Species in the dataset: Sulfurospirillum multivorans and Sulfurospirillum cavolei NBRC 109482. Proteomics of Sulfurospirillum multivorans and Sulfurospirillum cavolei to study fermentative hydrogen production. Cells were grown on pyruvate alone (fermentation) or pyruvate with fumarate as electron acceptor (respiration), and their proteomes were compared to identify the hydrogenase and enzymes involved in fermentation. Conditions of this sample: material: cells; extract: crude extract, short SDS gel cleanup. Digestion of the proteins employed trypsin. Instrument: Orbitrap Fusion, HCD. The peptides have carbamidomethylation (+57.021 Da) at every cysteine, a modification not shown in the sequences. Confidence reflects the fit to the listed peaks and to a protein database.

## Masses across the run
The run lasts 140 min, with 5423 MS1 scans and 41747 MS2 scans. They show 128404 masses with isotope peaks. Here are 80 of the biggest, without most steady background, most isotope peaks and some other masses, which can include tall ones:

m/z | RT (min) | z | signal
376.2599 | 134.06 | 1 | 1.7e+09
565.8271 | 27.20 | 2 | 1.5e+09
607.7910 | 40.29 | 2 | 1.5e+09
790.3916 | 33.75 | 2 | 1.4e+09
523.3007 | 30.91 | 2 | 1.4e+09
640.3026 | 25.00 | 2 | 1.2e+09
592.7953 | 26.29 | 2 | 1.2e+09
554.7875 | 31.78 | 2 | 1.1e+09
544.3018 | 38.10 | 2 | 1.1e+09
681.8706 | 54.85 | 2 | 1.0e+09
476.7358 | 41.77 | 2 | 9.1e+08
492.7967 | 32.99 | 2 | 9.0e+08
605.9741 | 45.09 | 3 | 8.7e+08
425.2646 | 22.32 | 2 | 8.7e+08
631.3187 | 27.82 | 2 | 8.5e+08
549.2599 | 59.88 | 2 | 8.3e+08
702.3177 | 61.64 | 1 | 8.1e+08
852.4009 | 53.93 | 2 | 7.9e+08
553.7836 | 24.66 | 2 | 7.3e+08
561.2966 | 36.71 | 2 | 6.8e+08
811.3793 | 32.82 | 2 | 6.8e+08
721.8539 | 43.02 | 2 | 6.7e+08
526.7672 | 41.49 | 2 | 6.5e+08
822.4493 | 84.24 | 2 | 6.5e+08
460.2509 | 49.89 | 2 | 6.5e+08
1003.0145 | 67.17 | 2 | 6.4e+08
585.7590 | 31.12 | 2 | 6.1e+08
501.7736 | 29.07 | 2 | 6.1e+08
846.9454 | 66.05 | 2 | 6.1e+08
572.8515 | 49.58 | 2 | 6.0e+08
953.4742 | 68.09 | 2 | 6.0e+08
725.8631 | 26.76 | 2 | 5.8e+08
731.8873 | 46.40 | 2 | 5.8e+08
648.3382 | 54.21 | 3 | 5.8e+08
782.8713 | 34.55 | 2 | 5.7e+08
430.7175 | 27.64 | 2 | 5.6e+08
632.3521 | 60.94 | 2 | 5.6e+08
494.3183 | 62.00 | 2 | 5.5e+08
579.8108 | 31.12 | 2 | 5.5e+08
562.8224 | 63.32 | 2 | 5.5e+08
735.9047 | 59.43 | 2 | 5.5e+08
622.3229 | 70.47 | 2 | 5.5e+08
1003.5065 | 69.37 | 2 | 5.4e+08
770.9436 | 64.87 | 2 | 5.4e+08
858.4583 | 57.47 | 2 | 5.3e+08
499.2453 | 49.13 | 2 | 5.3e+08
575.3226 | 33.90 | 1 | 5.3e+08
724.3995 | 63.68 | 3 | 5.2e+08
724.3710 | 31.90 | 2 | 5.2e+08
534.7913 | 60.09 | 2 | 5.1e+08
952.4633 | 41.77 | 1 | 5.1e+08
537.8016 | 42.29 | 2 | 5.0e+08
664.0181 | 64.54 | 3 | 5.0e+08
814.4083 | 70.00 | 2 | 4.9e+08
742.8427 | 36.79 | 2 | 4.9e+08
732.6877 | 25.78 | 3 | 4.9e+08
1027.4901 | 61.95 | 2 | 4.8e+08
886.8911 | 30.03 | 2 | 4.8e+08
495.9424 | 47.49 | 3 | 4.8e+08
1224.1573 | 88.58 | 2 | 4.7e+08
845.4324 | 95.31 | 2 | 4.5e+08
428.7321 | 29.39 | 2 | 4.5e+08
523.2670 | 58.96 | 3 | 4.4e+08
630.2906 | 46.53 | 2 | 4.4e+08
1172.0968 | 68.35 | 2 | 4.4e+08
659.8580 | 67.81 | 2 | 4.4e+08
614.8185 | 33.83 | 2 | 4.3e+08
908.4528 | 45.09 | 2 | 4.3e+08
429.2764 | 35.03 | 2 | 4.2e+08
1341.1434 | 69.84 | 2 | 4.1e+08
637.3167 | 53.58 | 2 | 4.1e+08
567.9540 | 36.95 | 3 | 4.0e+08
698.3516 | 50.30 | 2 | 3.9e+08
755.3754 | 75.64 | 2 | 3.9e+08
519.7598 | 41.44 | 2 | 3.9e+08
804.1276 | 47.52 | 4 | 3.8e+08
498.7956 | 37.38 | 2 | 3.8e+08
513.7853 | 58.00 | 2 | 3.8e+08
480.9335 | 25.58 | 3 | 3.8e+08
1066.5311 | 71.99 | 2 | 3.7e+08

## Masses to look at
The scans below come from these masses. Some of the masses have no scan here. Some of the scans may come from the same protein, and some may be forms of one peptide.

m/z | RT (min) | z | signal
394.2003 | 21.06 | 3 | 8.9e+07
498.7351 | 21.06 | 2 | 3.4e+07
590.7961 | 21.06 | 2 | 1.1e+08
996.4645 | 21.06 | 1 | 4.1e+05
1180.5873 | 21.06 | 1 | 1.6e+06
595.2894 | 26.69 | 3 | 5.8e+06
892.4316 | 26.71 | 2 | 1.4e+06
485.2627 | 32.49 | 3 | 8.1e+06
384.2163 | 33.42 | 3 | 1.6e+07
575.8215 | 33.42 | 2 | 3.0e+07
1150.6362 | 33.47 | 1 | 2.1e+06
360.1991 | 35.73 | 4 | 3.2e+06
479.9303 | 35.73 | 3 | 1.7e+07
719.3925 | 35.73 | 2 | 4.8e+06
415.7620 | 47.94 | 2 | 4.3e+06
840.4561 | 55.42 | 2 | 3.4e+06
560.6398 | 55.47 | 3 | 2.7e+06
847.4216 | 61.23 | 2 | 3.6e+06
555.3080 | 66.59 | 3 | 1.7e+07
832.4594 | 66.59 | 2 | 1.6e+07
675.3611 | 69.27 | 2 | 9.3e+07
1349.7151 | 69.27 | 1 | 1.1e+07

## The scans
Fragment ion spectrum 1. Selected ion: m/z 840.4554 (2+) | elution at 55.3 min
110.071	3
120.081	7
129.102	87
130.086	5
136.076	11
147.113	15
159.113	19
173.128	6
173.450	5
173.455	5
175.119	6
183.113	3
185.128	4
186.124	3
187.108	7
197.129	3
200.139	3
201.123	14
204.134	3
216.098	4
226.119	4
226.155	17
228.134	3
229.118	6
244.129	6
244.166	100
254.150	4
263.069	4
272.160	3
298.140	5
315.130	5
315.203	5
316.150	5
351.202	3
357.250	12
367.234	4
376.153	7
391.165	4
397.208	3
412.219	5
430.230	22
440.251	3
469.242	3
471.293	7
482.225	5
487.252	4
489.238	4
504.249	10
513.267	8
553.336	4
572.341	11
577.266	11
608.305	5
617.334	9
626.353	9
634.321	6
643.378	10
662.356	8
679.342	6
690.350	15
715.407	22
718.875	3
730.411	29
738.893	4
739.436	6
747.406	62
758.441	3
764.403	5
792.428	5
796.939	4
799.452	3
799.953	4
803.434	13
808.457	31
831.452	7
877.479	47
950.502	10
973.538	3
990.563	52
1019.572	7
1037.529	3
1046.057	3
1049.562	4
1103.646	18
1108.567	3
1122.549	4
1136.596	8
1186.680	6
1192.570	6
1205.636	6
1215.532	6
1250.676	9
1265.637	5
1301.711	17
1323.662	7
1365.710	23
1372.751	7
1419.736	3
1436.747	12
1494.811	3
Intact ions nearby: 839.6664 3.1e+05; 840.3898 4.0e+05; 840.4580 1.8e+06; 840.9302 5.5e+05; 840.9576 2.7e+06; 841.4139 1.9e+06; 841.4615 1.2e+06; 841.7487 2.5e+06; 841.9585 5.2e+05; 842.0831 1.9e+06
ID: SVKDM[Oxidation]ILFSATNLPK, 0.99
Protein: Fumarate hydratase class I / tartrate dehydratase, alpha subunit (SMUL_1680, A0AA86ANP5)
Ions assigned: 120.08 is imm(F), 129.10 is y1-H2O, 130.09 is y1-NH3, 147.11 is y1, 159.11 is a2, 187.11 is b2, 200.14 is int(NL-CO), 216.10 is int(TN), 226.16 is y2-H2O, 228.13 is int(NL), 244.13 is int(KD), 244.17 is y2, 263.07 is int(DM[Oxidation]), 315.20 is b3, 357.25 is y3, 376.15 is int(DM[Oxidation]I), 391.17 is int(KDM[Oxidation]), 412.22 is b4-H2O, 430.23 is b4, 471.29 is y4, 489.24 is int(DM[Oxidation]IL), 504.25 is int(KDM[Oxidation]I), 513.27 is b5-CH4SO, 572.34 is y5, 577.27 is b5, 617.33 is y11-NH3 2+, 626.35 is y6-NH3, 643.38 is y6, 662.36 is a6, 690.35 is b6, 715.41 is y13-CH4SO 2+, 718.88 is b13 2+, 730.41 is y7, 738.89 is y13-NH3 2+, 739.44 is b7-CH4SO, 747.41 is y13 2+, 796.94 is y14 2+, 803.43 is b7, 808.46 is prec-CH4SO 2+, 831.45 is prec-H2O 2+, 877.48 is y8, 950.50 is b8, 973.54 is y9-NH3, 990.56 is y9, 1037.53 is b9, 1103.65 is y10, 1108.57 is b10, 1186.68 is y11-CH4SO, 1250.68 is y11, 1301.71 is y12-CH4SO, 1323.66 is b12, 1365.71 is y12, 1372.75 is b13-CH4SO, 1436.75 is b13

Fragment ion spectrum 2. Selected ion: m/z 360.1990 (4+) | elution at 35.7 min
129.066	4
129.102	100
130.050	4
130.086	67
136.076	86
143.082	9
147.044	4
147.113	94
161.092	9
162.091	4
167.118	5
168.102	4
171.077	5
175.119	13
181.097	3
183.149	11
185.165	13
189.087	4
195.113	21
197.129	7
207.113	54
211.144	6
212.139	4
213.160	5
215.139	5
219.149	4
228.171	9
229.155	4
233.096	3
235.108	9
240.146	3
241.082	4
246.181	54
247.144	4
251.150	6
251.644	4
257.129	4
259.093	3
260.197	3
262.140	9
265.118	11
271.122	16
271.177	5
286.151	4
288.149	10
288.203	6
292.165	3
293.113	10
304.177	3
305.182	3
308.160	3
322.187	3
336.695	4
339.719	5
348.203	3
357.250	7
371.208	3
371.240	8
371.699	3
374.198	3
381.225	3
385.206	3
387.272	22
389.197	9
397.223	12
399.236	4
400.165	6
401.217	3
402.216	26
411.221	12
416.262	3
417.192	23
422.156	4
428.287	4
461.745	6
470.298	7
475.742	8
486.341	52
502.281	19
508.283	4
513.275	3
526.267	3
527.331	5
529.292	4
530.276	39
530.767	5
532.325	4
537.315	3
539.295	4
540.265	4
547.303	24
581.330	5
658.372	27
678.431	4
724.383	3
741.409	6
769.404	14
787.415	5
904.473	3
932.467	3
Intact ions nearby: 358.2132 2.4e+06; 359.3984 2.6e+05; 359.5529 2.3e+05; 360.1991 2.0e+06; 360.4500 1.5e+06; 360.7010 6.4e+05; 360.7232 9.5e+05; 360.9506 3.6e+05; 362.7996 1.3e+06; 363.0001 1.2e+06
ID: MREIKYEEIVK, 0.99
Protein: Fumarate hydratase class I / tartrate dehydratase, alpha subunit (SMUL_1680, A0AA86ANP5)
Ions assigned: 129.10 is y1-H2O, 130.09 is y1-NH3, 136.08 is imm(Y), 147.11 is y1, 185.17 is int(IV-CO), 213.16 is int(IV), 228.17 is y2-H2O, 229.16 is y2-NH3, 241.08 is int(EE-H2O), 246.18 is y2, 257.13 is b4-NH3 2+, 259.09 is int(EE), 265.12 is int(YE-CO), 271.12 is b2-NH3, 286.15 is int(RE), 288.15 is b2, 292.17 is int(KY), 293.11 is int(YE), 381.23 is int(REI-H2O), 389.20 is a3, 399.24 is int(REI), 400.17 is b3-NH3, 402.22 is b6-H2O 2+, 411.22 is b6 2+, 417.19 is b3, 422.16 is int(YEE), 470.30 is y4-H2O, 475.74 is b7 2+, 502.28 is a4, 527.33 is int(REIK), 530.28 is b4, 540.27 is b8 2+, 658.37 is b5, 932.47 is b7-H2O

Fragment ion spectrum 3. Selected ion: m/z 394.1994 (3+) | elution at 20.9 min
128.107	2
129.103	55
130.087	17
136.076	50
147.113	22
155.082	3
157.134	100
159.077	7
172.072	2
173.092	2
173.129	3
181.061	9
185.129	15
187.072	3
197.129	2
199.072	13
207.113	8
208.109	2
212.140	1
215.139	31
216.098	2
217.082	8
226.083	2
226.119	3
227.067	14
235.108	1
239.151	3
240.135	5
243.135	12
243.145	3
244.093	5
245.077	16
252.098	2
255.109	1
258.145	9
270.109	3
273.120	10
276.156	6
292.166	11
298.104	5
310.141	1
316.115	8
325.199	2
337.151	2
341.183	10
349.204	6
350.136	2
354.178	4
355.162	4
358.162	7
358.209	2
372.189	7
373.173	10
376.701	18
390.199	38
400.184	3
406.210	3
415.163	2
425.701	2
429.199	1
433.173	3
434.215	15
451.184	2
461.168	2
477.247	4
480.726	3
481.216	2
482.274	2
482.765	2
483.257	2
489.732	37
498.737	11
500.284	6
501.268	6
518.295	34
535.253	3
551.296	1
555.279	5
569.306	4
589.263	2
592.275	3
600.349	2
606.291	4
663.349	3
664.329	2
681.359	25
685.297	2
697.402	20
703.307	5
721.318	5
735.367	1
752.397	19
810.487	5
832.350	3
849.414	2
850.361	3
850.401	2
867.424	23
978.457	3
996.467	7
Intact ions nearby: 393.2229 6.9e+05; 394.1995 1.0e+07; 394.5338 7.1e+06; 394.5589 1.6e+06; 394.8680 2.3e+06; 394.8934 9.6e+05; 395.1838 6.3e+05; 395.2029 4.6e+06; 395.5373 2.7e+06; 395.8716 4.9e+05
ID: ALEDAYKNEK, 0.99
Protein: Fumarate hydratase class I / tartrate dehydratase, alpha subunit (SMUL_1680, A0AA86ANP5)
Ions assigned: 129.10 is y1-H2O, 130.09 is y1-NH3, 136.08 is imm(Y), 147.11 is y1, 157.13 is a2, 159.08 is int(DA-CO), 185.13 is b2, 187.07 is int(DA), 207.11 is int(AY-CO), 215.14 is int(LE-CO), 216.10 is int(NE-CO), 217.08 is int(ED-CO), 226.08 is int(NE-H2O), 227.07 is int(ED-H2O), 235.11 is int(AY), 243.14 is int(LE), 243.15 is int(KN), 244.09 is int(NE), 245.08 is int(ED), 258.15 is y2-H2O, 276.16 is y2, 292.17 is int(YK), 298.10 is int(EDA-H2O), 316.12 is int(EDA), 341.18 is y5 2+, 350.14 is int(DAY), 358.16 is int(LED), 372.19 is y3-H2O, 373.17 is y3-NH3, 376.70 is y6 2+, 390.20 is y3, 406.21 is int(YKN), 425.70 is y7-NH3 2+, 429.20 is b4, 434.22 is y7 2+, 477.25 is int(AYKN), 489.73 is y8-H2O 2+, 498.74 is y8 2+, 500.28 is y4-H2O, 501.27 is y4-NH3, 518.30 is y4, 535.25 is int(YKNE), 555.28 is y9 2+, 663.35 is y5-H2O, 664.33 is y5-NH3, 681.36 is y5, 735.37 is y6-NH3, 752.40 is y6, 849.41 is y7-H2O, 850.40 is y7-NH3, 867.42 is y7, 978.46 is y8-H2O, 996.47 is y8

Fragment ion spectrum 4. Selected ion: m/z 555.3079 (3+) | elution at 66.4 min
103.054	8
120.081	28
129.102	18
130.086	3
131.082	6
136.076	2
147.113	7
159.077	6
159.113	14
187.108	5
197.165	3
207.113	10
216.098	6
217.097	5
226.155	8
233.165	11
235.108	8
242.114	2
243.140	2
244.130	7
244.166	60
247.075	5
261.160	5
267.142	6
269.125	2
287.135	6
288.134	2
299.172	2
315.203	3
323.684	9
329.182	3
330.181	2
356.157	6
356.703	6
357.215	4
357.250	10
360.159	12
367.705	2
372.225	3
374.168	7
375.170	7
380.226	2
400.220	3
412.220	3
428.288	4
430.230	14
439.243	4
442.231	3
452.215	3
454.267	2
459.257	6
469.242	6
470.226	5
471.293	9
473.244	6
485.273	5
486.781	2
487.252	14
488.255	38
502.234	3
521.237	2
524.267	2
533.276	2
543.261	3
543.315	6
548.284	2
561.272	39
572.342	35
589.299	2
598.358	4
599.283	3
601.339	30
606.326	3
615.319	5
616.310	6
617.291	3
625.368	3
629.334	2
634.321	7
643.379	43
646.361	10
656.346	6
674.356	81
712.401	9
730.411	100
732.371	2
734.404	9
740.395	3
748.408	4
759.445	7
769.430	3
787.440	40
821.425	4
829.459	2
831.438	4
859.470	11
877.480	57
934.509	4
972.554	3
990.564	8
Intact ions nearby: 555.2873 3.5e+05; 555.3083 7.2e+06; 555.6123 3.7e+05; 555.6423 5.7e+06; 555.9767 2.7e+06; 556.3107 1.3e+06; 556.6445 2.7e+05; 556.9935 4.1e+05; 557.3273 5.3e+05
Compared with scan 1, this peptide measures about 15.99 Da lighter. Shared peaks include scan 1's y2, y3, y4, y5, y6, y7, y8 and y9. Moved by the same mass: scan 1's b5 to 561.27, b6 to 674.36, b7 to 787.44, b8 to 934.51.
ID: SVKDMILFSATNLPK, 0.99
Protein: Fumarate hydratase class I / tartrate dehydratase, alpha subunit (SMUL_1680, A0AA86ANP5)
Ions assigned: 120.08 is imm(F), 129.10 is y1-H2O, 130.09 is y1-NH3, 131.08 is int(SA-CO), 147.11 is y1, 159.08 is int(SA), 159.11 is a2, 187.11 is b2, 207.11 is int(FS-CO), 216.10 is int(TN), 217.10 is int(FS-H2O), 226.16 is y2-H2O, 233.17 is int(LF-CO), 235.11 is int(FS), 244.13 is int(KD), 244.17 is y2, 247.08 is int(DM), 261.16 is int(LF), 269.13 is int(ATN-H2O), 287.14 is int(ATN), 315.20 is b3, 329.18 is int(TNL), 356.70 is y7-H2O 2+, 357.25 is y3, 360.16 is int(DMI), 374.17 is int(SATN), 375.17 is int(KDM), 400.22 is int(ATNL), 412.22 is b4-H2O, 430.23 is b4, 439.24 is y8 2+, 454.27 is y4-NH3, 471.29 is y4, 473.24 is int(DMIL), 486.78 is y9-H2O 2+, 488.26 is int(KDMI), 533.28 is a5, 543.26 is b5-H2O, 561.27 is b5, 572.34 is y5, 625.37 is y6-H2O, 643.38 is y6, 646.36 is a6, 656.35 is b6-H2O, 674.36 is b6, 712.40 is y7-H2O, 730.41 is y7, 759.45 is a7, 769.43 is b7-H2O, 787.44 is b7, 859.47 is y8-H2O, 877.48 is y8, 934.51 is b8, 972.55 is y9-H2O, 990.56 is y9

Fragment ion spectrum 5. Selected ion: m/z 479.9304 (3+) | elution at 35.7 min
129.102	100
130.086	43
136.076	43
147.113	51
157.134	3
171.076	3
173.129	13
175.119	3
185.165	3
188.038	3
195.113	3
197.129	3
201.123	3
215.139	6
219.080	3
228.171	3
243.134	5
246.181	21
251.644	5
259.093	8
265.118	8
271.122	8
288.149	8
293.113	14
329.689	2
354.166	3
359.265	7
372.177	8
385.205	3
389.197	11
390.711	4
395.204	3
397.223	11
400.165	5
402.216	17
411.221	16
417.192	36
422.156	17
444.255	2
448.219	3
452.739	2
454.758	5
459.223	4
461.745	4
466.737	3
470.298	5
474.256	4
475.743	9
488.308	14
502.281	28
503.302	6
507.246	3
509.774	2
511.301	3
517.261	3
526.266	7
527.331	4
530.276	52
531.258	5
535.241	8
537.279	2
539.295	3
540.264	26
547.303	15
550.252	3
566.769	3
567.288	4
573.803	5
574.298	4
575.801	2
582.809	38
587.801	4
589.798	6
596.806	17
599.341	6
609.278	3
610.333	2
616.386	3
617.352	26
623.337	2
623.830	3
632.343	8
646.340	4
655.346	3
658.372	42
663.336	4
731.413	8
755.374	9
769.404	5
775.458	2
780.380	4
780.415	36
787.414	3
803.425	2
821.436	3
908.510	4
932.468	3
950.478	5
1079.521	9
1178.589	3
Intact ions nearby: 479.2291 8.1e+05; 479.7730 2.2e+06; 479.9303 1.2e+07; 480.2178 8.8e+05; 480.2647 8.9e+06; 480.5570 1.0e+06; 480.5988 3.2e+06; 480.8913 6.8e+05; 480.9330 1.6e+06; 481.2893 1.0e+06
Same neutral mass as scan 2, in a different charge state and at about the same time. Recurring here: scan 2's b3, b4, b5, b6 2+, b7 2+, b8 2+, y1 and y2.
ID: MREIKYEEIVK, 0.99
Protein: Fumarate hydratase class I / tartrate dehydratase, alpha subunit (SMUL_1680, A0AA86ANP5)
Ions assigned: 129.10 is y1-H2O, 130.09 is y1-NH3, 136.08 is imm(Y), 147.11 is y1, 215.14 is int(EI-CO), 228.17 is y2-H2O, 243.13 is int(EI), 246.18 is y2, 259.09 is int(EE), 265.12 is int(YE-CO), 271.12 is b2-NH3, 288.15 is b2, 293.11 is int(YE), 329.69 is b5 2+, 354.17 is int(EEI-H2O), 359.27 is y3, 372.18 is int(EEI), 389.20 is a3, 390.71 is y6 2+, 400.17 is b3-NH3, 402.22 is b6-H2O 2+, 411.22 is b6 2+, 417.19 is b3, 422.16 is int(YEE), 454.76 is y7 2+, 466.74 is b7-H2O 2+, 470.30 is y4-H2O, 474.26 is prec-NH3 3+, 475.74 is b7 2+, 488.31 is y4, 502.28 is a4, 511.30 is y8 2+, 527.33 is int(REIK), 530.28 is b4, 531.26 is b8-H2O 2+, 535.24 is int(YEEI), 540.26 is b8 2+, 550.25 is int(KYEE), 587.80 is b9-H2O 2+, 596.81 is b9 2+, 599.34 is y5-H2O, 617.35 is y5, 646.34 is b10 2+, 658.37 is b5, 780.42 is y6, 803.43 is b6-H2O, 821.44 is b6, 908.51 is y7, 932.47 is b7-H2O, 950.48 is b7, 1079.52 is b8

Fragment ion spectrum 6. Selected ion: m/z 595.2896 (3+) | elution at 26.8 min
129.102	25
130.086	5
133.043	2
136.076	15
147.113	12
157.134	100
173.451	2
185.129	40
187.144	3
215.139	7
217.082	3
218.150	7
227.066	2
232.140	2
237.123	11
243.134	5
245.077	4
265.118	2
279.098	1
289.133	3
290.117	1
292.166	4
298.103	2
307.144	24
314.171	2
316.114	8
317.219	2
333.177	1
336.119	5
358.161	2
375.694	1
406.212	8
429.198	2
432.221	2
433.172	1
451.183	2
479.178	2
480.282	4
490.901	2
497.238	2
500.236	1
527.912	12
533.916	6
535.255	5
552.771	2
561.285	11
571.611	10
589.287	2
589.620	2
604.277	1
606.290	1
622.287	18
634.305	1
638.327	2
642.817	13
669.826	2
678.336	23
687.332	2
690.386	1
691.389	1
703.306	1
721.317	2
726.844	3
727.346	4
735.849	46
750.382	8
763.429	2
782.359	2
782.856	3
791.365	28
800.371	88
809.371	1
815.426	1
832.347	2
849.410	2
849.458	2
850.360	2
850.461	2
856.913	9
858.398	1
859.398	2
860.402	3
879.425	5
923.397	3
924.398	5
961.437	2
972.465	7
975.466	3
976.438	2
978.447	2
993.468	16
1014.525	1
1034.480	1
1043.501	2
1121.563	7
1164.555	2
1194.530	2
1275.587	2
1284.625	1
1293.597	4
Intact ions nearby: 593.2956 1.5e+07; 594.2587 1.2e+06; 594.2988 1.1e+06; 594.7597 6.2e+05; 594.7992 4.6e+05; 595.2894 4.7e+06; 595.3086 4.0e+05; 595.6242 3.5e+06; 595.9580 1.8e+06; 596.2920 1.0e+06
Relative to scan 3, the neutral mass is about 603.27 Da heavier. The peaks in common include scan 3's b2, b4 and y1. Moved by the same mass, divided by the ion's charge: scan 3's y2 to 879.43 (y7 here), y3 to 993.47 (y8 here), y4 to 1121.56 (y9 here), y5 to 1284.63 (y10 here), y5 2+ to 642.82 (y10 2+ here).
ID: ALEDAYKNEKSEVCK, 0.99
Protein: Fumarate hydratase class I / tartrate dehydratase, alpha subunit (SMUL_1680, A0AA86ANP5)
Ions assigned: 129.10 is y1-H2O, 130.09 is y1-NH3, 133.04 is imm(C(cam)), 136.08 is imm(Y), 147.11 is y1, 157.13 is a2, 185.13 is b2, 215.14 is int(LE-CO), 217.08 is int(SE), 227.07 is int(ED-H2O), 243.13 is int(LE), 245.08 is int(ED), 289.13 is y2-H2O, 290.12 is y2-NH3, 292.17 is int(YK), 298.10 is int(EDA-H2O), 307.14 is y2, 314.17 is b3, 316.11 is int(EDA), 358.16 is int(LED), 375.69 is y6 2+, 406.21 is y3, 429.20 is b4, 479.18 is int(EDAY), 490.90 is y12 3+, 497.24 is y8 2+, 500.24 is b5, 533.92 is y13 3+, 535.26 is y4, 552.77 is y9-NH3 2+, 561.29 is y9 2+, 571.61 is y14 3+, 589.29 is prec-H2O 3+, 589.62 is prec-NH3 3+, 604.28 is y5-H2O, 622.29 is y5, 634.31 is y10-NH3 2+, 642.82 is y10 2+, 669.83 is y11-NH3 2+, 678.34 is y11 2+, 726.84 is y12-H2O 2+, 727.35 is y12-H2O 2+ iso1, 735.85 is y12 2+, 750.38 is y6, 791.37 is y13-H2O 2+, 800.37 is y13 2+, 856.91 is y14 2+, 879.43 is y7, 975.47 is y8-H2O, 976.44 is y8-NH3, 993.47 is y8, 1034.48 is b9, 1121.56 is y9, 1284.63 is y10

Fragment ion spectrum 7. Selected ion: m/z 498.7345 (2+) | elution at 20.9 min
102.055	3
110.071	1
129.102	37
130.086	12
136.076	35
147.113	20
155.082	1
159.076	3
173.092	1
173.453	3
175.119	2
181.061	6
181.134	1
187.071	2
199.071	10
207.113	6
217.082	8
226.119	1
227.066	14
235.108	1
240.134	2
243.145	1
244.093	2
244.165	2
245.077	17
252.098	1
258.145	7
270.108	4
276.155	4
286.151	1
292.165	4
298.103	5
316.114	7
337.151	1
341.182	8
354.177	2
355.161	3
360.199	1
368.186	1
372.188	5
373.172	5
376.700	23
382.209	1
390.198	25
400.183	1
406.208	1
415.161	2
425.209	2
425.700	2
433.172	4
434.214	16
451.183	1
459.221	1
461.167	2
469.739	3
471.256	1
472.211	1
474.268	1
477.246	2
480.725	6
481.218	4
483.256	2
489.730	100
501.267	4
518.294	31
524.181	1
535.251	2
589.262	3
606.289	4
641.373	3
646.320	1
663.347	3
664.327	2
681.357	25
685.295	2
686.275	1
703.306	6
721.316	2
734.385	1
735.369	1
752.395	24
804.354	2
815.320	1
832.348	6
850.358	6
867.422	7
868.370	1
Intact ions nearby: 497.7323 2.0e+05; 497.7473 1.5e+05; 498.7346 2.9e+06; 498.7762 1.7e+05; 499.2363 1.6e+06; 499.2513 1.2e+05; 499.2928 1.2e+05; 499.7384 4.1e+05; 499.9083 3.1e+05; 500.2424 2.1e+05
Compared with scan 3, this peptide measures about 184.12 Da lighter. The two peak together, so the shorter may have broken off the longer in the ion source. The peaks in common include scan 3's y3, y4, y5, y5 2+, y6, y6 2+, y7 and y7 2+. Shifted by that mass: scan 3's b4 to 245.08 (b2 here).
ID: EDAYKNEK, 0.99
Protein: Fumarate hydratase class I / tartrate dehydratase, alpha subunit (SMUL_1680, A0AA86ANP5)
Ions assigned: 102.06 is a1, 129.10 is y1-H2O, 130.09 is y1-NH3, 136.08 is imm(Y), 147.11 is y1, 159.08 is int(DA-CO), 187.07 is int(DA), 207.11 is int(AY-CO), 217.08 is a2, 227.07 is b2-H2O, 235.11 is int(AY), 243.15 is int(KN), 244.09 is int(NE), 245.08 is b2, 258.15 is y2-H2O, 276.16 is y2, 292.17 is int(YK), 298.10 is b3-H2O, 316.11 is b3, 341.18 is y5 2+, 368.19 is y6-NH3 2+, 372.19 is y3-H2O, 373.17 is y3-NH3, 376.70 is y6 2+, 390.20 is y3, 406.21 is int(YKN), 425.21 is y7-H2O 2+, 425.70 is y7-NH3 2+, 434.21 is y7 2+, 461.17 is b4-H2O, 477.25 is int(AYKN), 489.73 is prec-H2O 2+, 501.27 is y4-NH3, 518.29 is y4, 535.25 is int(YKNE), 589.26 is b5-H2O, 663.35 is y5-H2O, 664.33 is y5-NH3, 681.36 is y5, 703.31 is b6-H2O, 721.32 is b6, 734.39 is y6-H2O, 735.37 is y6-NH3, 752.40 is y6, 832.35 is b7-H2O, 850.36 is b7, 867.42 is y7

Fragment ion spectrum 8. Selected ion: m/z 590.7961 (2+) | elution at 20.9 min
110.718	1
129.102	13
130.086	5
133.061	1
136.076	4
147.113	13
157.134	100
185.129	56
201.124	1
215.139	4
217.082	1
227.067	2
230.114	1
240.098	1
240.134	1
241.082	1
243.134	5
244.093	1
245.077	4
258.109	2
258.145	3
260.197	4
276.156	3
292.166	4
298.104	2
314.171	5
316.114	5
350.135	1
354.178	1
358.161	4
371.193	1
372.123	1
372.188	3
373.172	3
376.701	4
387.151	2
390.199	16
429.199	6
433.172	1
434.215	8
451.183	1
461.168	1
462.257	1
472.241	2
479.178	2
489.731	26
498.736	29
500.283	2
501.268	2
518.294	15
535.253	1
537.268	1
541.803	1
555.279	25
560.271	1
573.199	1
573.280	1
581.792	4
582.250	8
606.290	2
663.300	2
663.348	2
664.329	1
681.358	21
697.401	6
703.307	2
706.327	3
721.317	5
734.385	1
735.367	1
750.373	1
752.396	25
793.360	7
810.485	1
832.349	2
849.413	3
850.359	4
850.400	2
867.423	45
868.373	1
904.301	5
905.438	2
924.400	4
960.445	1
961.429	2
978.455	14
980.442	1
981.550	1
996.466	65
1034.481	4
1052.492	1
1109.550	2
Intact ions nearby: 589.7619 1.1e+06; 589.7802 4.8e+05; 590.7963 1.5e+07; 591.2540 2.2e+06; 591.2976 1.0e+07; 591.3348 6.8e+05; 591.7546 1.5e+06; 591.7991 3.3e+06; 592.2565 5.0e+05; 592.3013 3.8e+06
Same neutral mass as scan 3, in a different charge state and at about the same time. Shared peaks include that scan's y5, y6, y6 2+, y7, y7 2+, y8, y8 2+ and y9 2+.
ID: ALEDAYKNEK, 0.99
Protein: Fumarate hydratase class I / tartrate dehydratase, alpha subunit (SMUL_1680, A0AA86ANP5)
Ions assigned: 129.10 is y1-H2O, 130.09 is y1-NH3, 136.08 is imm(Y), 147.11 is y1, 157.13 is a2, 185.13 is b2, 215.14 is int(LE-CO), 217.08 is int(ED-CO), 227.07 is int(ED-H2O), 243.13 is int(LE), 244.09 is int(NE), 245.08 is int(ED), 258.15 is y2-H2O, 276.16 is y2, 292.17 is int(YK), 298.10 is int(EDA-H2O), 314.17 is b3, 316.11 is int(EDA), 350.14 is int(DAY), 358.16 is int(LED), 372.19 is y3-H2O, 373.17 is y3-NH3, 376.70 is y6 2+, 390.20 is y3, 429.20 is b4, 434.22 is y7 2+, 479.18 is int(EDAY), 489.73 is y8-H2O 2+, 498.74 is y8 2+, 500.28 is y4-H2O, 501.27 is y4-NH3, 518.29 is y4, 535.25 is int(YKNE), 555.28 is y9 2+, 581.79 is prec-H2O 2+, 663.30 is b6, 663.35 is y5-H2O, 664.33 is y5-NH3, 681.36 is y5, 734.39 is y6-H2O, 735.37 is y6-NH3, 752.40 is y6, 849.41 is y7-H2O, 850.40 is y7-NH3, 867.42 is y7, 905.44 is b8, 978.46 is y8-H2O, 996.47 is y8, 1034.48 is b9, 1109.55 is y9

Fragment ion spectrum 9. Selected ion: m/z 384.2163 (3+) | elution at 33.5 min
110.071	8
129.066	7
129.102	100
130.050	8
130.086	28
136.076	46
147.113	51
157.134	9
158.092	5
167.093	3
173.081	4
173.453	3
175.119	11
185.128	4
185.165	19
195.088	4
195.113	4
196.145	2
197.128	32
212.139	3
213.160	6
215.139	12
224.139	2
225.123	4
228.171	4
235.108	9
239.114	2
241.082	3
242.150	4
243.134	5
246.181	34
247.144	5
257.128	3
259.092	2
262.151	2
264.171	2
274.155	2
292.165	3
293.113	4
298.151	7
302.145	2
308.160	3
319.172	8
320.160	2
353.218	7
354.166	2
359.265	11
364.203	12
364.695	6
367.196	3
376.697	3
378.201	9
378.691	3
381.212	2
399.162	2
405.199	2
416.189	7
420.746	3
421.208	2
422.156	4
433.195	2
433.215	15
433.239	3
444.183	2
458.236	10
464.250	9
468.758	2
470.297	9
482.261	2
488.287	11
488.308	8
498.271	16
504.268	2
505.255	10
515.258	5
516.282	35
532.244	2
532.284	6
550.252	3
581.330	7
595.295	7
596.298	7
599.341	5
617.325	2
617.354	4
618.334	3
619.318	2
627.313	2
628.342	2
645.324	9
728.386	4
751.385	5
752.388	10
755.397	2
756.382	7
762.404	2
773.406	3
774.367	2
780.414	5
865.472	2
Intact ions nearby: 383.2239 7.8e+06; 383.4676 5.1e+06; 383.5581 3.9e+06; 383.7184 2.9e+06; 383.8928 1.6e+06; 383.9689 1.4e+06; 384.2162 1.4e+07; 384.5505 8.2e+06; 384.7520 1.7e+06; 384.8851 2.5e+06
Compared with scan 2, the neutral mass is about 287.14 Da lighter. Recurring here: that scan's y1 and y2. Moved by the same mass: scan 2's b4 to 243.13 (b2 here).
ID: EIKYEEIVK, 0.99
Protein: Fumarate hydratase class I / tartrate dehydratase, alpha subunit (SMUL_1680, A0AA86ANP5)
Ions assigned: 129.10 is y1-H2O, 130.09 is y1-NH3, 136.08 is imm(Y), 147.11 is y1, 215.14 is a2, 225.12 is b2-H2O, 228.17 is y2-H2O, 243.13 is b2, 246.18 is y2, 353.22 is b3-H2O, 359.27 is y3, 421.21 is int(KYE), 422.16 is int(YEE), 470.30 is y4-H2O, 488.31 is y4, 516.28 is b4-H2O, 550.25 is int(KYEE), 599.34 is y5-H2O, 617.35 is y5, 645.32 is b5-H2O, 762.40 is y6-H2O, 774.37 is b6-H2O, 780.41 is y6

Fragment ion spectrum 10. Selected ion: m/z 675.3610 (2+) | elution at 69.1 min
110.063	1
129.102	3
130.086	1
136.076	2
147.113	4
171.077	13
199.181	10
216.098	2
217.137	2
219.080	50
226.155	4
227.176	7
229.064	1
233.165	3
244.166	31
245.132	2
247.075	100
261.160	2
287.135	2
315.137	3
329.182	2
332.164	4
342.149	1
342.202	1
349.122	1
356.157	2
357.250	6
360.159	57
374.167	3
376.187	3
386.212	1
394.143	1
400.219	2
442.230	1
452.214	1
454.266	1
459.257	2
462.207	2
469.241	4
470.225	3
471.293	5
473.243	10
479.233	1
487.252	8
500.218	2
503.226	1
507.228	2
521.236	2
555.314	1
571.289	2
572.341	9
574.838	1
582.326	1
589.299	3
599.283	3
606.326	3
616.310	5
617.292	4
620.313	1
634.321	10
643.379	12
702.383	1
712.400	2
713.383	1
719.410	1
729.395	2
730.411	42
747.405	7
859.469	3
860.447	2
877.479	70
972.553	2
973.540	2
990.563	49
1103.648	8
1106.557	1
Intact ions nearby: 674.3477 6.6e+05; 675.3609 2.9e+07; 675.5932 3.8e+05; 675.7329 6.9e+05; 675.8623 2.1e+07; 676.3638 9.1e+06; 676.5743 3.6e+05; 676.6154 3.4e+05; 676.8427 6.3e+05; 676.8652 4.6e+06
Relative to scan 4, the neutral mass is about 314.19 Da lighter. Shared peaks include scan 4's y2, y3, y4, y5, y6, y7, y8 and y9. Shifted by that mass: that scan's b5 to 247.08 (b2 here), b6 to 360.16 (b3 here), b7 to 473.24 (b4 here), b8 to 620.31 (b5 here).
ID: DMILFSATNLPK, 0.99
Protein: Fumarate hydratase class I / tartrate dehydratase, alpha subunit (SMUL_1680, A0AA86ANP5)
Ions assigned: 129.10 is y1-H2O, 130.09 is y1-NH3, 147.11 is y1, 199.18 is int(IL-CO), 216.10 is int(TN), 217.14 is int(MI-CO), 219.08 is a2, 226.16 is y2-H2O, 227.18 is int(IL), 229.06 is b2-H2O, 233.17 is int(LF-CO), 244.17 is y2, 245.13 is int(MI), 247.08 is b2, 261.16 is int(LF), 287.14 is int(ATN), 329.18 is int(TNL), 332.16 is a3, 342.15 is b3-H2O, 357.25 is y3, 360.16 is b3, 374.17 is int(SATN), 400.22 is int(ATNL), 454.27 is y4-NH3, 471.29 is y4, 473.24 is b4, 555.31 is y5-NH3, 572.34 is y5, 620.31 is b5, 643.38 is y6, 712.40 is y7-H2O, 713.38 is y7-NH3, 730.41 is y7, 859.47 is y8-H2O, 860.45 is y8-NH3, 877.48 is y8, 972.55 is y9-H2O, 973.54 is y9-NH3, 990.56 is y9, 1103.65 is y10, 1106.56 is b10

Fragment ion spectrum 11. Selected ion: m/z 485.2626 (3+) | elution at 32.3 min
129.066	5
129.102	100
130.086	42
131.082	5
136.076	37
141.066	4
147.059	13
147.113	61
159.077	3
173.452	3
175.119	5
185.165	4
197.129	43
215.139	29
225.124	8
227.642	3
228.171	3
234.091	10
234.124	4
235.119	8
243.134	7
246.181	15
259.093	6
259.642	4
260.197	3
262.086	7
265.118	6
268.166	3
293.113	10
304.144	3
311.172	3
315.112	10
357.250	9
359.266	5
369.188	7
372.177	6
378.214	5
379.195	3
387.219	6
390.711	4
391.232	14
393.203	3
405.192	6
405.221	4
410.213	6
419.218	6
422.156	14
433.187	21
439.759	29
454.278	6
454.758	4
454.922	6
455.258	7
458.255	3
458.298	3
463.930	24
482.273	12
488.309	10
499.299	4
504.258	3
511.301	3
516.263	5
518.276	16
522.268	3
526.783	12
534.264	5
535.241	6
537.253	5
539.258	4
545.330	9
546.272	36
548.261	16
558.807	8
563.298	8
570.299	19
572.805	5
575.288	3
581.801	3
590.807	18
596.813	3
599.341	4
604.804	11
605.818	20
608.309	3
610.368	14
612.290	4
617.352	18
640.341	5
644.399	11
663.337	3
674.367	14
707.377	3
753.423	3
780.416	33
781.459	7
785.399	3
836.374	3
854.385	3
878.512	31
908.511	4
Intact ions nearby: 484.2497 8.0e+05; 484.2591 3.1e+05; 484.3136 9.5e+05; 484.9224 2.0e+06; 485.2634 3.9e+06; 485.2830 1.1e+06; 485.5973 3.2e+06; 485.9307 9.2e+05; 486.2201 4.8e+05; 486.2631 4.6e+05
Relative to scan 5, this peptide measures about 16.00 Da heavier. Recurring here: that scan's y3, y4, y5, y6, y6 2+, y7, y7 2+ and y8 2+. Shifted by that mass, divided by the ion's charge: that scan's b2 to 304.14, b3 to 433.19, b4 to 546.27, b5 to 674.37, b6 2+ to 419.22.
ID: M[Oxidation]REIKYEEIVK, 0.99
Protein: Fumarate hydratase class I / tartrate dehydratase, alpha subunit (SMUL_1680, A0AA86ANP5)
Ions assigned: 129.10 is y1-H2O, 130.09 is y1-NH3, 136.08 is imm(Y), 147.11 is y1, 228.17 is y2-H2O, 246.18 is y2, 304.14 is b2, 359.27 is y3, 369.19 is b3-CH4SO, 372.18 is int(EEI), 390.71 is y6 2+, 405.19 is a3, 410.21 is b6-H2O 2+, 419.22 is b6 2+, 422.16 is int(YEE), 433.19 is b3, 454.76 is y7 2+, 463.93 is prec-CH4SO 3+, 482.27 is b4-CH4SO, 488.31 is y4, 511.30 is y8 2+, 518.28 is a4, 535.24 is int(YEEI), 539.26 is b8-H2O 2+, 546.27 is b4, 548.26 is b8 2+, 599.34 is y5-H2O, 604.80 is b9 2+, 610.37 is b5-CH4SO, 617.35 is y5, 674.37 is b5, 780.42 is y6, 908.51 is y7

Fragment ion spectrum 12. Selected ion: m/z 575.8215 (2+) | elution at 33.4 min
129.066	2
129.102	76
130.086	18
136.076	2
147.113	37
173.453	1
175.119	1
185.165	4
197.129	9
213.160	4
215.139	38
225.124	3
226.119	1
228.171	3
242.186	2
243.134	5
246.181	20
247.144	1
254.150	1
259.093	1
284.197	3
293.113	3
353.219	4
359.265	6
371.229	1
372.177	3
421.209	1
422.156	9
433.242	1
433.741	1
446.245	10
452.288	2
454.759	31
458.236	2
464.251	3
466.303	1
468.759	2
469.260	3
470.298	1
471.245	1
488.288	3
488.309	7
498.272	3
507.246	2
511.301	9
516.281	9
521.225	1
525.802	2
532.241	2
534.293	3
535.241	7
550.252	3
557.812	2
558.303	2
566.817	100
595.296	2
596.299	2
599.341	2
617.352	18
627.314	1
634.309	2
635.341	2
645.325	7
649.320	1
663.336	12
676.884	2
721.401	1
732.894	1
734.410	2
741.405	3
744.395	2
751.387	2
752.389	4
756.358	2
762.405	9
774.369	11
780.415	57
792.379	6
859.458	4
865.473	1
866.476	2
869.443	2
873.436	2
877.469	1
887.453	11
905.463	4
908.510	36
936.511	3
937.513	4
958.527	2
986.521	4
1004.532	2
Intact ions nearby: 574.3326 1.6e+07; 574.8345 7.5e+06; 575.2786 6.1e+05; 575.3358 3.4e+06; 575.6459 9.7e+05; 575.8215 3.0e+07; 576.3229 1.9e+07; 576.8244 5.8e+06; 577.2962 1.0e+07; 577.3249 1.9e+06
Same neutral mass as scan 9, at another charge and at about the same time. Recurring here: that scan's b2, y1, y2, y3, y4, y5 and y6.
ID: EIKYEEIVK, 0.99
Protein: Fumarate hydratase class I / tartrate dehydratase, alpha subunit (SMUL_1680, A0AA86ANP5)
Ions assigned: 129.10 is y1-H2O, 130.09 is y1-NH3, 136.08 is imm(Y), 147.11 is y1, 215.14 is a2, 225.12 is b2-H2O, 228.17 is y2-H2O, 242.19 is int(IK), 243.13 is b2, 246.18 is y2, 259.09 is int(EE), 293.11 is int(YE), 353.22 is b3-H2O, 359.27 is y3, 371.23 is b3, 372.18 is int(EEI), 421.21 is int(KYE), 422.16 is int(YEE), 446.25 is y7-NH3 2+, 454.76 is y7 2+, 470.30 is y4-H2O, 471.25 is int(EEIV), 488.31 is y4, 511.30 is y8 2+, 516.28 is b4-H2O, 534.29 is b4, 535.24 is int(YEEI), 550.25 is int(KYEE), 566.82 is prec-H2O 2+, 599.34 is y5-H2O, 617.35 is y5, 635.34 is a5, 645.33 is b5-H2O, 663.34 is b5, 762.41 is y6-H2O, 774.37 is b6-H2O, 780.42 is y6, 792.38 is b6, 877.47 is a7, 887.45 is b7-H2O, 905.46 is b7, 908.51 is y7, 986.52 is b8-H2O, 1004.53 is b8
Likely interfering peptide: VLAIGVHGPER, 2+, precursor 574.33. Ions: 175.12 is y1, 213.16 is b2, 284.20 is b3, 458.24 is y4, 595.30 is y5, 751.39 is y7

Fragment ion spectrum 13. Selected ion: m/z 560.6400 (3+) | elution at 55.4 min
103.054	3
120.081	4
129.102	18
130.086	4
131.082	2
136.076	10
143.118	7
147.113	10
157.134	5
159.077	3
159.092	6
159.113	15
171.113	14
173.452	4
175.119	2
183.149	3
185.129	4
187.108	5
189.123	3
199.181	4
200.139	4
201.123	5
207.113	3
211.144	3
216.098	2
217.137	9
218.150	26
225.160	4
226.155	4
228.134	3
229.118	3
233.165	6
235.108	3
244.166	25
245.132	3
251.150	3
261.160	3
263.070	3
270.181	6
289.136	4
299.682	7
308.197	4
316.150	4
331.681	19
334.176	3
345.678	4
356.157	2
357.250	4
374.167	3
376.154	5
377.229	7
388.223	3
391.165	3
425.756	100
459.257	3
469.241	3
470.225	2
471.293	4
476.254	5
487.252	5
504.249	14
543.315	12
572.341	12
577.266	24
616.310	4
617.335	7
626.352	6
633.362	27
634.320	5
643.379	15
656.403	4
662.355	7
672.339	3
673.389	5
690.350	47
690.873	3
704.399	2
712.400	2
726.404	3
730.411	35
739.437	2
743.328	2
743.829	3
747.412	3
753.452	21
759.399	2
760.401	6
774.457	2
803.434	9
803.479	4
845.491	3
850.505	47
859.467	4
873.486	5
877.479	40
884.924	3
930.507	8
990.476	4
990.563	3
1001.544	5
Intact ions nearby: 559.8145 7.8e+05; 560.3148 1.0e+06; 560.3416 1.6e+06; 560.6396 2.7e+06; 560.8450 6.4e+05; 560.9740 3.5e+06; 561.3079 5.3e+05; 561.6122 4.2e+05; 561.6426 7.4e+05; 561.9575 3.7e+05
Same neutral mass as scan 1, in a different charge state and at about the same time. Shared peaks include scan 1's y3, y4, y5, y6, y7, y8, y9 and y13 2+.
ID: SVKDM[Oxidation]ILFSATNLPK, 0.99
Protein: Fumarate hydratase class I / tartrate dehydratase, alpha subunit (SMUL_1680, A0AA86ANP5)
Ions assigned: 120.08 is imm(F), 129.10 is y1-H2O, 130.09 is y1-NH3, 147.11 is y1, 159.11 is a2, 187.11 is b2, 226.16 is y2-H2O, 244.17 is y2, 289.14 is b5 2+, 345.68 is b6 2+, 357.25 is y3, 374.17 is int(SATN), 376.15 is int(DM[Oxidation]I), 391.17 is int(KDM[Oxidation]), 471.29 is y4, 504.25 is int(KDM[Oxidation]I), 572.34 is y5, 577.27 is b5, 617.34 is y11-NH3 2+, 626.35 is y6-NH3, 643.38 is y6, 662.36 is a6, 672.34 is b6-H2O, 690.35 is b6, 712.40 is y7-H2O, 730.41 is y7, 739.44 is b7-CH4SO, 747.41 is y13 2+, 803.43 is b7, 859.47 is y8-H2O, 877.48 is y8, 990.56 is y9
Likely interfering peptide: LGVPPLPLDAK, 2+, precursor 560.34. Ions: 171.11 is b2, 218.15 is y2, 270.18 is b3, 543.32 is y5, 656.40 is y6, 753.45 is y7, 850.51 is y8

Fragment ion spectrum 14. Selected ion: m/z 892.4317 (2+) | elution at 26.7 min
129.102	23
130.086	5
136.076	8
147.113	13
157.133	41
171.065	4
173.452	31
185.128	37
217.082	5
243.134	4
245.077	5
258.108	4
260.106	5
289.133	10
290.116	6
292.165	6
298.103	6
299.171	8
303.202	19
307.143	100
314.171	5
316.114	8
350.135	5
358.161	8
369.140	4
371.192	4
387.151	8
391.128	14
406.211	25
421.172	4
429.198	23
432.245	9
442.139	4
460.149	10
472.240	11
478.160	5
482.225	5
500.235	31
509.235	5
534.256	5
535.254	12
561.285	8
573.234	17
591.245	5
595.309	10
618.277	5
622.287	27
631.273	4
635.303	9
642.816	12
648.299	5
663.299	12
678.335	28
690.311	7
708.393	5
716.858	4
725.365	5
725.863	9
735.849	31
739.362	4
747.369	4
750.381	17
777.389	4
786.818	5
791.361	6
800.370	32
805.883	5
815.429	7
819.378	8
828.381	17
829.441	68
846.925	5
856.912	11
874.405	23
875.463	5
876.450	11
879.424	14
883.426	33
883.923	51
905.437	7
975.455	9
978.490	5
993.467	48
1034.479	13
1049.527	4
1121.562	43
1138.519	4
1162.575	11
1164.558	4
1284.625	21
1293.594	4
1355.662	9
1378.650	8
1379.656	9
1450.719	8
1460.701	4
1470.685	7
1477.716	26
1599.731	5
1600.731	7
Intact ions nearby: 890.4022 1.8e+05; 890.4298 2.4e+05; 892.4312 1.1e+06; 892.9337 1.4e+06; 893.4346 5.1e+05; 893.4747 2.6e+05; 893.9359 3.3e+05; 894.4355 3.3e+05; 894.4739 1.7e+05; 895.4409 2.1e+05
The same neutral mass as scan 6, at another charge and at about the same time. Recurring here: scan 6's y9, y9 2+, y10, y10 2+, y11 2+, y12 2+, y13 2+ and y14 2+.
ID: ALEDAYKNEKSEVCK, 0.99
Protein: Fumarate hydratase class I / tartrate dehydratase, alpha subunit (SMUL_1680, A0AA86ANP5)
Ions assigned: 129.10 is y1-H2O, 130.09 is y1-NH3, 136.08 is imm(Y), 147.11 is y1, 157.13 is a2, 185.13 is b2, 217.08 is int(SE), 243.13 is int(LE), 245.08 is int(ED), 260.11 is int(VC), 289.13 is y2-H2O, 290.12 is y2-NH3, 292.17 is int(YK), 298.10 is int(EDA-H2O), 307.14 is y2, 314.17 is b3, 316.11 is int(EDA), 350.14 is int(DAY), 358.16 is int(LED), 406.21 is y3, 429.20 is b4, 472.24 is a5, 482.23 is b5-H2O, 500.24 is b5, 535.25 is y4, 561.29 is y9 2+, 622.29 is y5, 635.30 is a6, 642.82 is y10 2+, 663.30 is b6, 678.34 is y11 2+, 735.85 is y12 2+, 739.36 is b13 2+, 750.38 is y6, 791.36 is y13-H2O 2+, 800.37 is y13 2+, 819.38 is b14 2+, 856.91 is y14 2+, 879.42 is y7, 883.43 is prec-H2O 2+, 883.92 is prec-NH3 2+, 905.44 is b8, 975.46 is y8-H2O, 993.47 is y8, 1034.48 is b9, 1121.56 is y9, 1162.58 is b10, 1284.63 is y10, 1355.66 is y11, 1378.65 is b12, 1379.66 is b12 iso1, 1460.70 is b13-NH3, 1470.69 is y12, 1477.72 is b13, 1599.73 is y13, 1600.73 is y13 iso1

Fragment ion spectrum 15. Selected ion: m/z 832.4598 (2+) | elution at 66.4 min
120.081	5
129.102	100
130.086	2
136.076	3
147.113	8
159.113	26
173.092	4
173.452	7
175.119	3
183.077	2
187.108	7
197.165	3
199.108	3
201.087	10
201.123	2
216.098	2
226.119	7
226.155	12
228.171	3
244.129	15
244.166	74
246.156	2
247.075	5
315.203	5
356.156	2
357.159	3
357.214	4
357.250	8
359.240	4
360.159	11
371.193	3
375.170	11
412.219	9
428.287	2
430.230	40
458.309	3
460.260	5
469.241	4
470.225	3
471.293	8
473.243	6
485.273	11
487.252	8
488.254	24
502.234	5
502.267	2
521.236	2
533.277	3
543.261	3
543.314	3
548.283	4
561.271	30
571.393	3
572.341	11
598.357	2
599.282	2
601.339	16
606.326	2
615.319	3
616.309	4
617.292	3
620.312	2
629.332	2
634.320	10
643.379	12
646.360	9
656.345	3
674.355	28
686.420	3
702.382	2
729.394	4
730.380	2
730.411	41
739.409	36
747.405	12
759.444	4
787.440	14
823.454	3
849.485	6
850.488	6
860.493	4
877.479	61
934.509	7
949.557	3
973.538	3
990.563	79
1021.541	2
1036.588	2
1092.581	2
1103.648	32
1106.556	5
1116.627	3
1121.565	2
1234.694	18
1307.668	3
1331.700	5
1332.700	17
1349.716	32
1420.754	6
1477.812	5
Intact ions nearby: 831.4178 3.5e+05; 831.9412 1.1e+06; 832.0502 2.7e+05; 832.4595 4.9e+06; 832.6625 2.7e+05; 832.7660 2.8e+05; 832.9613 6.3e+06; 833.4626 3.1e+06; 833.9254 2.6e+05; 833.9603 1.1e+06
The same neutral mass as scan 4, at another charge and at about the same time. The peaks in common include scan 4's y2, y3, y4, y5, y6, y7, y8 and y9.
ID: SVKDMILFSATNLPK, 0.99
Protein: Fumarate hydratase class I / tartrate dehydratase, alpha subunit (SMUL_1680, A0AA86ANP5)
Ions assigned: 120.08 is imm(F), 129.10 is y1-H2O, 130.09 is y1-NH3, 147.11 is y1, 159.11 is a2, 173.09 is int(AT), 187.11 is b2, 216.10 is int(TN), 226.16 is y2-H2O, 228.17 is int(VK), 244.13 is int(KD), 244.17 is y2, 247.08 is int(DM), 315.20 is b3, 357.25 is y3, 360.16 is int(DMI), 375.17 is int(KDM), 412.22 is b4-H2O, 430.23 is b4, 471.29 is y4, 473.24 is int(DMIL), 488.25 is int(KDMI), 502.27 is b9-H2O 2+, 533.28 is a5, 543.26 is b5-H2O, 561.27 is b5, 572.34 is y5, 643.38 is y6, 646.36 is a6, 656.35 is b6-H2O, 674.36 is b6, 730.41 is y7, 739.41 is y13 2+, 759.44 is a7, 787.44 is b7, 823.45 is prec-H2O 2+, 877.48 is y8, 934.51 is b8, 973.54 is y9-NH3, 990.56 is y9, 1021.54 is b9, 1092.58 is b10, 1103.65 is y10, 1234.69 is y11, 1307.67 is b12, 1331.70 is y12-H2O, 1332.70 is y12-NH3, 1349.72 is y12, 1420.75 is b13, 1477.81 is y13

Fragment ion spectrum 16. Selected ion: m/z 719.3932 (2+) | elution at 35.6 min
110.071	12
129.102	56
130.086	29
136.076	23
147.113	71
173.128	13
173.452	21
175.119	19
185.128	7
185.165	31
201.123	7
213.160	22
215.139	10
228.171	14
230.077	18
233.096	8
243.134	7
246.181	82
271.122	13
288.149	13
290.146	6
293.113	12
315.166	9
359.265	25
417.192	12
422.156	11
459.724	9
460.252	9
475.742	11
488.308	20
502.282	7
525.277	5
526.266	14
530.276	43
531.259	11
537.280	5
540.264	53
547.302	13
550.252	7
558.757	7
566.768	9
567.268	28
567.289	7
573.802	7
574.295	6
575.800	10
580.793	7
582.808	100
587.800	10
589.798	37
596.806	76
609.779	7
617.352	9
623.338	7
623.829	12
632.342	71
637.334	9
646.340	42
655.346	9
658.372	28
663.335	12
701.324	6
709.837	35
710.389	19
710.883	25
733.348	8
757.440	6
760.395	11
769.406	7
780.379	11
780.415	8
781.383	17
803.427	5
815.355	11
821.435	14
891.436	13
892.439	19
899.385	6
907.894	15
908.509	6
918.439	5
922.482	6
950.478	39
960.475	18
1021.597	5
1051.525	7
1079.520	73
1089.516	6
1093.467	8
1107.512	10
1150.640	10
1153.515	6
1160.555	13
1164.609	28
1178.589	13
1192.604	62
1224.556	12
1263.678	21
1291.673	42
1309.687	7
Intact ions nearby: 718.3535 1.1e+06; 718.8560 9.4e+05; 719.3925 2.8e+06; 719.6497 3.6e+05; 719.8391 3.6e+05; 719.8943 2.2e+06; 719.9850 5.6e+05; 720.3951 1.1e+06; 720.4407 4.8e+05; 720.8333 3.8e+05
The same neutral mass as scan 5, at another charge and at about the same time. Recurring here: that scan's b10 2+, y1, y2, y3, y4, y5, y6 and y7.
ID: MREIKYEEIVK, 0.99
Protein: Fumarate hydratase class I / tartrate dehydratase, alpha subunit (SMUL_1680, A0AA86ANP5)
Ions assigned: 129.10 is y1-H2O, 130.09 is y1-NH3, 136.08 is imm(Y), 147.11 is y1, 185.17 is int(IV-CO), 213.16 is int(IV), 215.14 is int(EI-CO), 228.17 is y2-H2O, 243.13 is int(EI), 246.18 is y2, 271.12 is b2-NH3, 288.15 is b2, 293.11 is int(YE), 359.27 is y3, 417.19 is b3, 422.16 is int(YEE), 475.74 is b7 2+, 488.31 is y4, 502.28 is a4, 530.28 is b4, 531.26 is b8-H2O 2+, 540.26 is b8 2+, 550.25 is int(KYEE), 587.80 is b9-H2O 2+, 596.81 is b9 2+, 617.35 is y5, 637.33 is b10-H2O 2+, 646.34 is b10 2+, 658.37 is b5, 710.39 is prec-H2O 2+, 710.88 is prec-NH3 2+, 780.42 is y6, 803.43 is b6-H2O, 821.44 is b6, 908.51 is y7, 922.48 is a7, 950.48 is b7, 1021.60 is y8, 1051.53 is a8, 1079.52 is b8, 1150.64 is y9, 1164.61 is a9, 1192.60 is b9, 1263.68 is a10, 1291.67 is b10

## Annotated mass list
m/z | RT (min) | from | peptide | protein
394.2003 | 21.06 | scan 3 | ALEDAYKNEK | Fumarate hydratase class I / tartrate dehydratase, alpha subunit (A0AA86ANP5)
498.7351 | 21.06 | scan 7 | EDAYKNEK | Fumarate hydratase class I / tartrate dehydratase, alpha subunit (A0AA86ANP5)
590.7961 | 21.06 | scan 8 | ALEDAYKNEK | Fumarate hydratase class I / tartrate dehydratase, alpha subunit (A0AA86ANP5)
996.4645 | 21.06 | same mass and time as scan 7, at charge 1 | EDAYKNEK | Fumarate hydratase class I / tartrate dehydratase, alpha subunit (A0AA86ANP5)
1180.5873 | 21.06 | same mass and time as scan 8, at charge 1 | ALEDAYKNEK | Fumarate hydratase class I / tartrate dehydratase, alpha subunit (A0AA86ANP5)
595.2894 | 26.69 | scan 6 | ALEDAYKNEKSEVCK | Fumarate hydratase class I / tartrate dehydratase, alpha subunit (A0AA86ANP5)
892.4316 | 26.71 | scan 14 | ALEDAYKNEKSEVCK | Fumarate hydratase class I / tartrate dehydratase, alpha subunit (A0AA86ANP5)
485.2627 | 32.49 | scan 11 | M[Oxidation]REIKYEEIVK | Fumarate hydratase class I / tartrate dehydratase, alpha subunit (A0AA86ANP5)
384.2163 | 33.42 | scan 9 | EIKYEEIVK | Fumarate hydratase class I / tartrate dehydratase, alpha subunit (A0AA86ANP5)
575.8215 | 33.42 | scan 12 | EIKYEEIVK | Fumarate hydratase class I / tartrate dehydratase, alpha subunit (A0AA86ANP5)
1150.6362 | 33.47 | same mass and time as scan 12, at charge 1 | EIKYEEIVK | Fumarate hydratase class I / tartrate dehydratase, alpha subunit (A0AA86ANP5)
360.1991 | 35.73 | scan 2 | MREIKYEEIVK | Fumarate hydratase class I / tartrate dehydratase, alpha subunit (A0AA86ANP5)
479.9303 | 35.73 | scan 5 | MREIKYEEIVK | Fumarate hydratase class I / tartrate dehydratase, alpha subunit (A0AA86ANP5)
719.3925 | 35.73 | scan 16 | MREIKYEEIVK | Fumarate hydratase class I / tartrate dehydratase, alpha subunit (A0AA86ANP5)
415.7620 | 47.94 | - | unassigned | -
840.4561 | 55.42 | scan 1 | SVKDM[Oxidation]ILFSATNLPK | Fumarate hydratase class I / tartrate dehydratase, alpha subunit (A0AA86ANP5)
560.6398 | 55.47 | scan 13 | SVKDM[Oxidation]ILFSATNLPK | Fumarate hydratase class I / tartrate dehydratase, alpha subunit (A0AA86ANP5)
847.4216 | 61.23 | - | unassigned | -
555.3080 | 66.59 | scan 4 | SVKDMILFSATNLPK | Fumarate hydratase class I / tartrate dehydratase, alpha subunit (A0AA86ANP5)
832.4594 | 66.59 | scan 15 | SVKDMILFSATNLPK | Fumarate hydratase class I / tartrate dehydratase, alpha subunit (A0AA86ANP5)
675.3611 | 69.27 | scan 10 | DMILFSATNLPK | Fumarate hydratase class I / tartrate dehydratase, alpha subunit (A0AA86ANP5)
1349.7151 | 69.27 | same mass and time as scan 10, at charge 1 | DMILFSATNLPK | Fumarate hydratase class I / tartrate dehydratase, alpha subunit (A0AA86ANP5)

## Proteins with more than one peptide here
- Scans 1, 2, 3, 4, 5, 6, 7, 8, 9, 10, 11, 12, 13, 14, 15 and 16: 7 peptides of Fumarate hydratase class I / tartrate dehydratase, alpha subunit (SMUL_1680, A0AA86ANP5). These scans cover residues 1-26 and 31-45 of its 283 residues.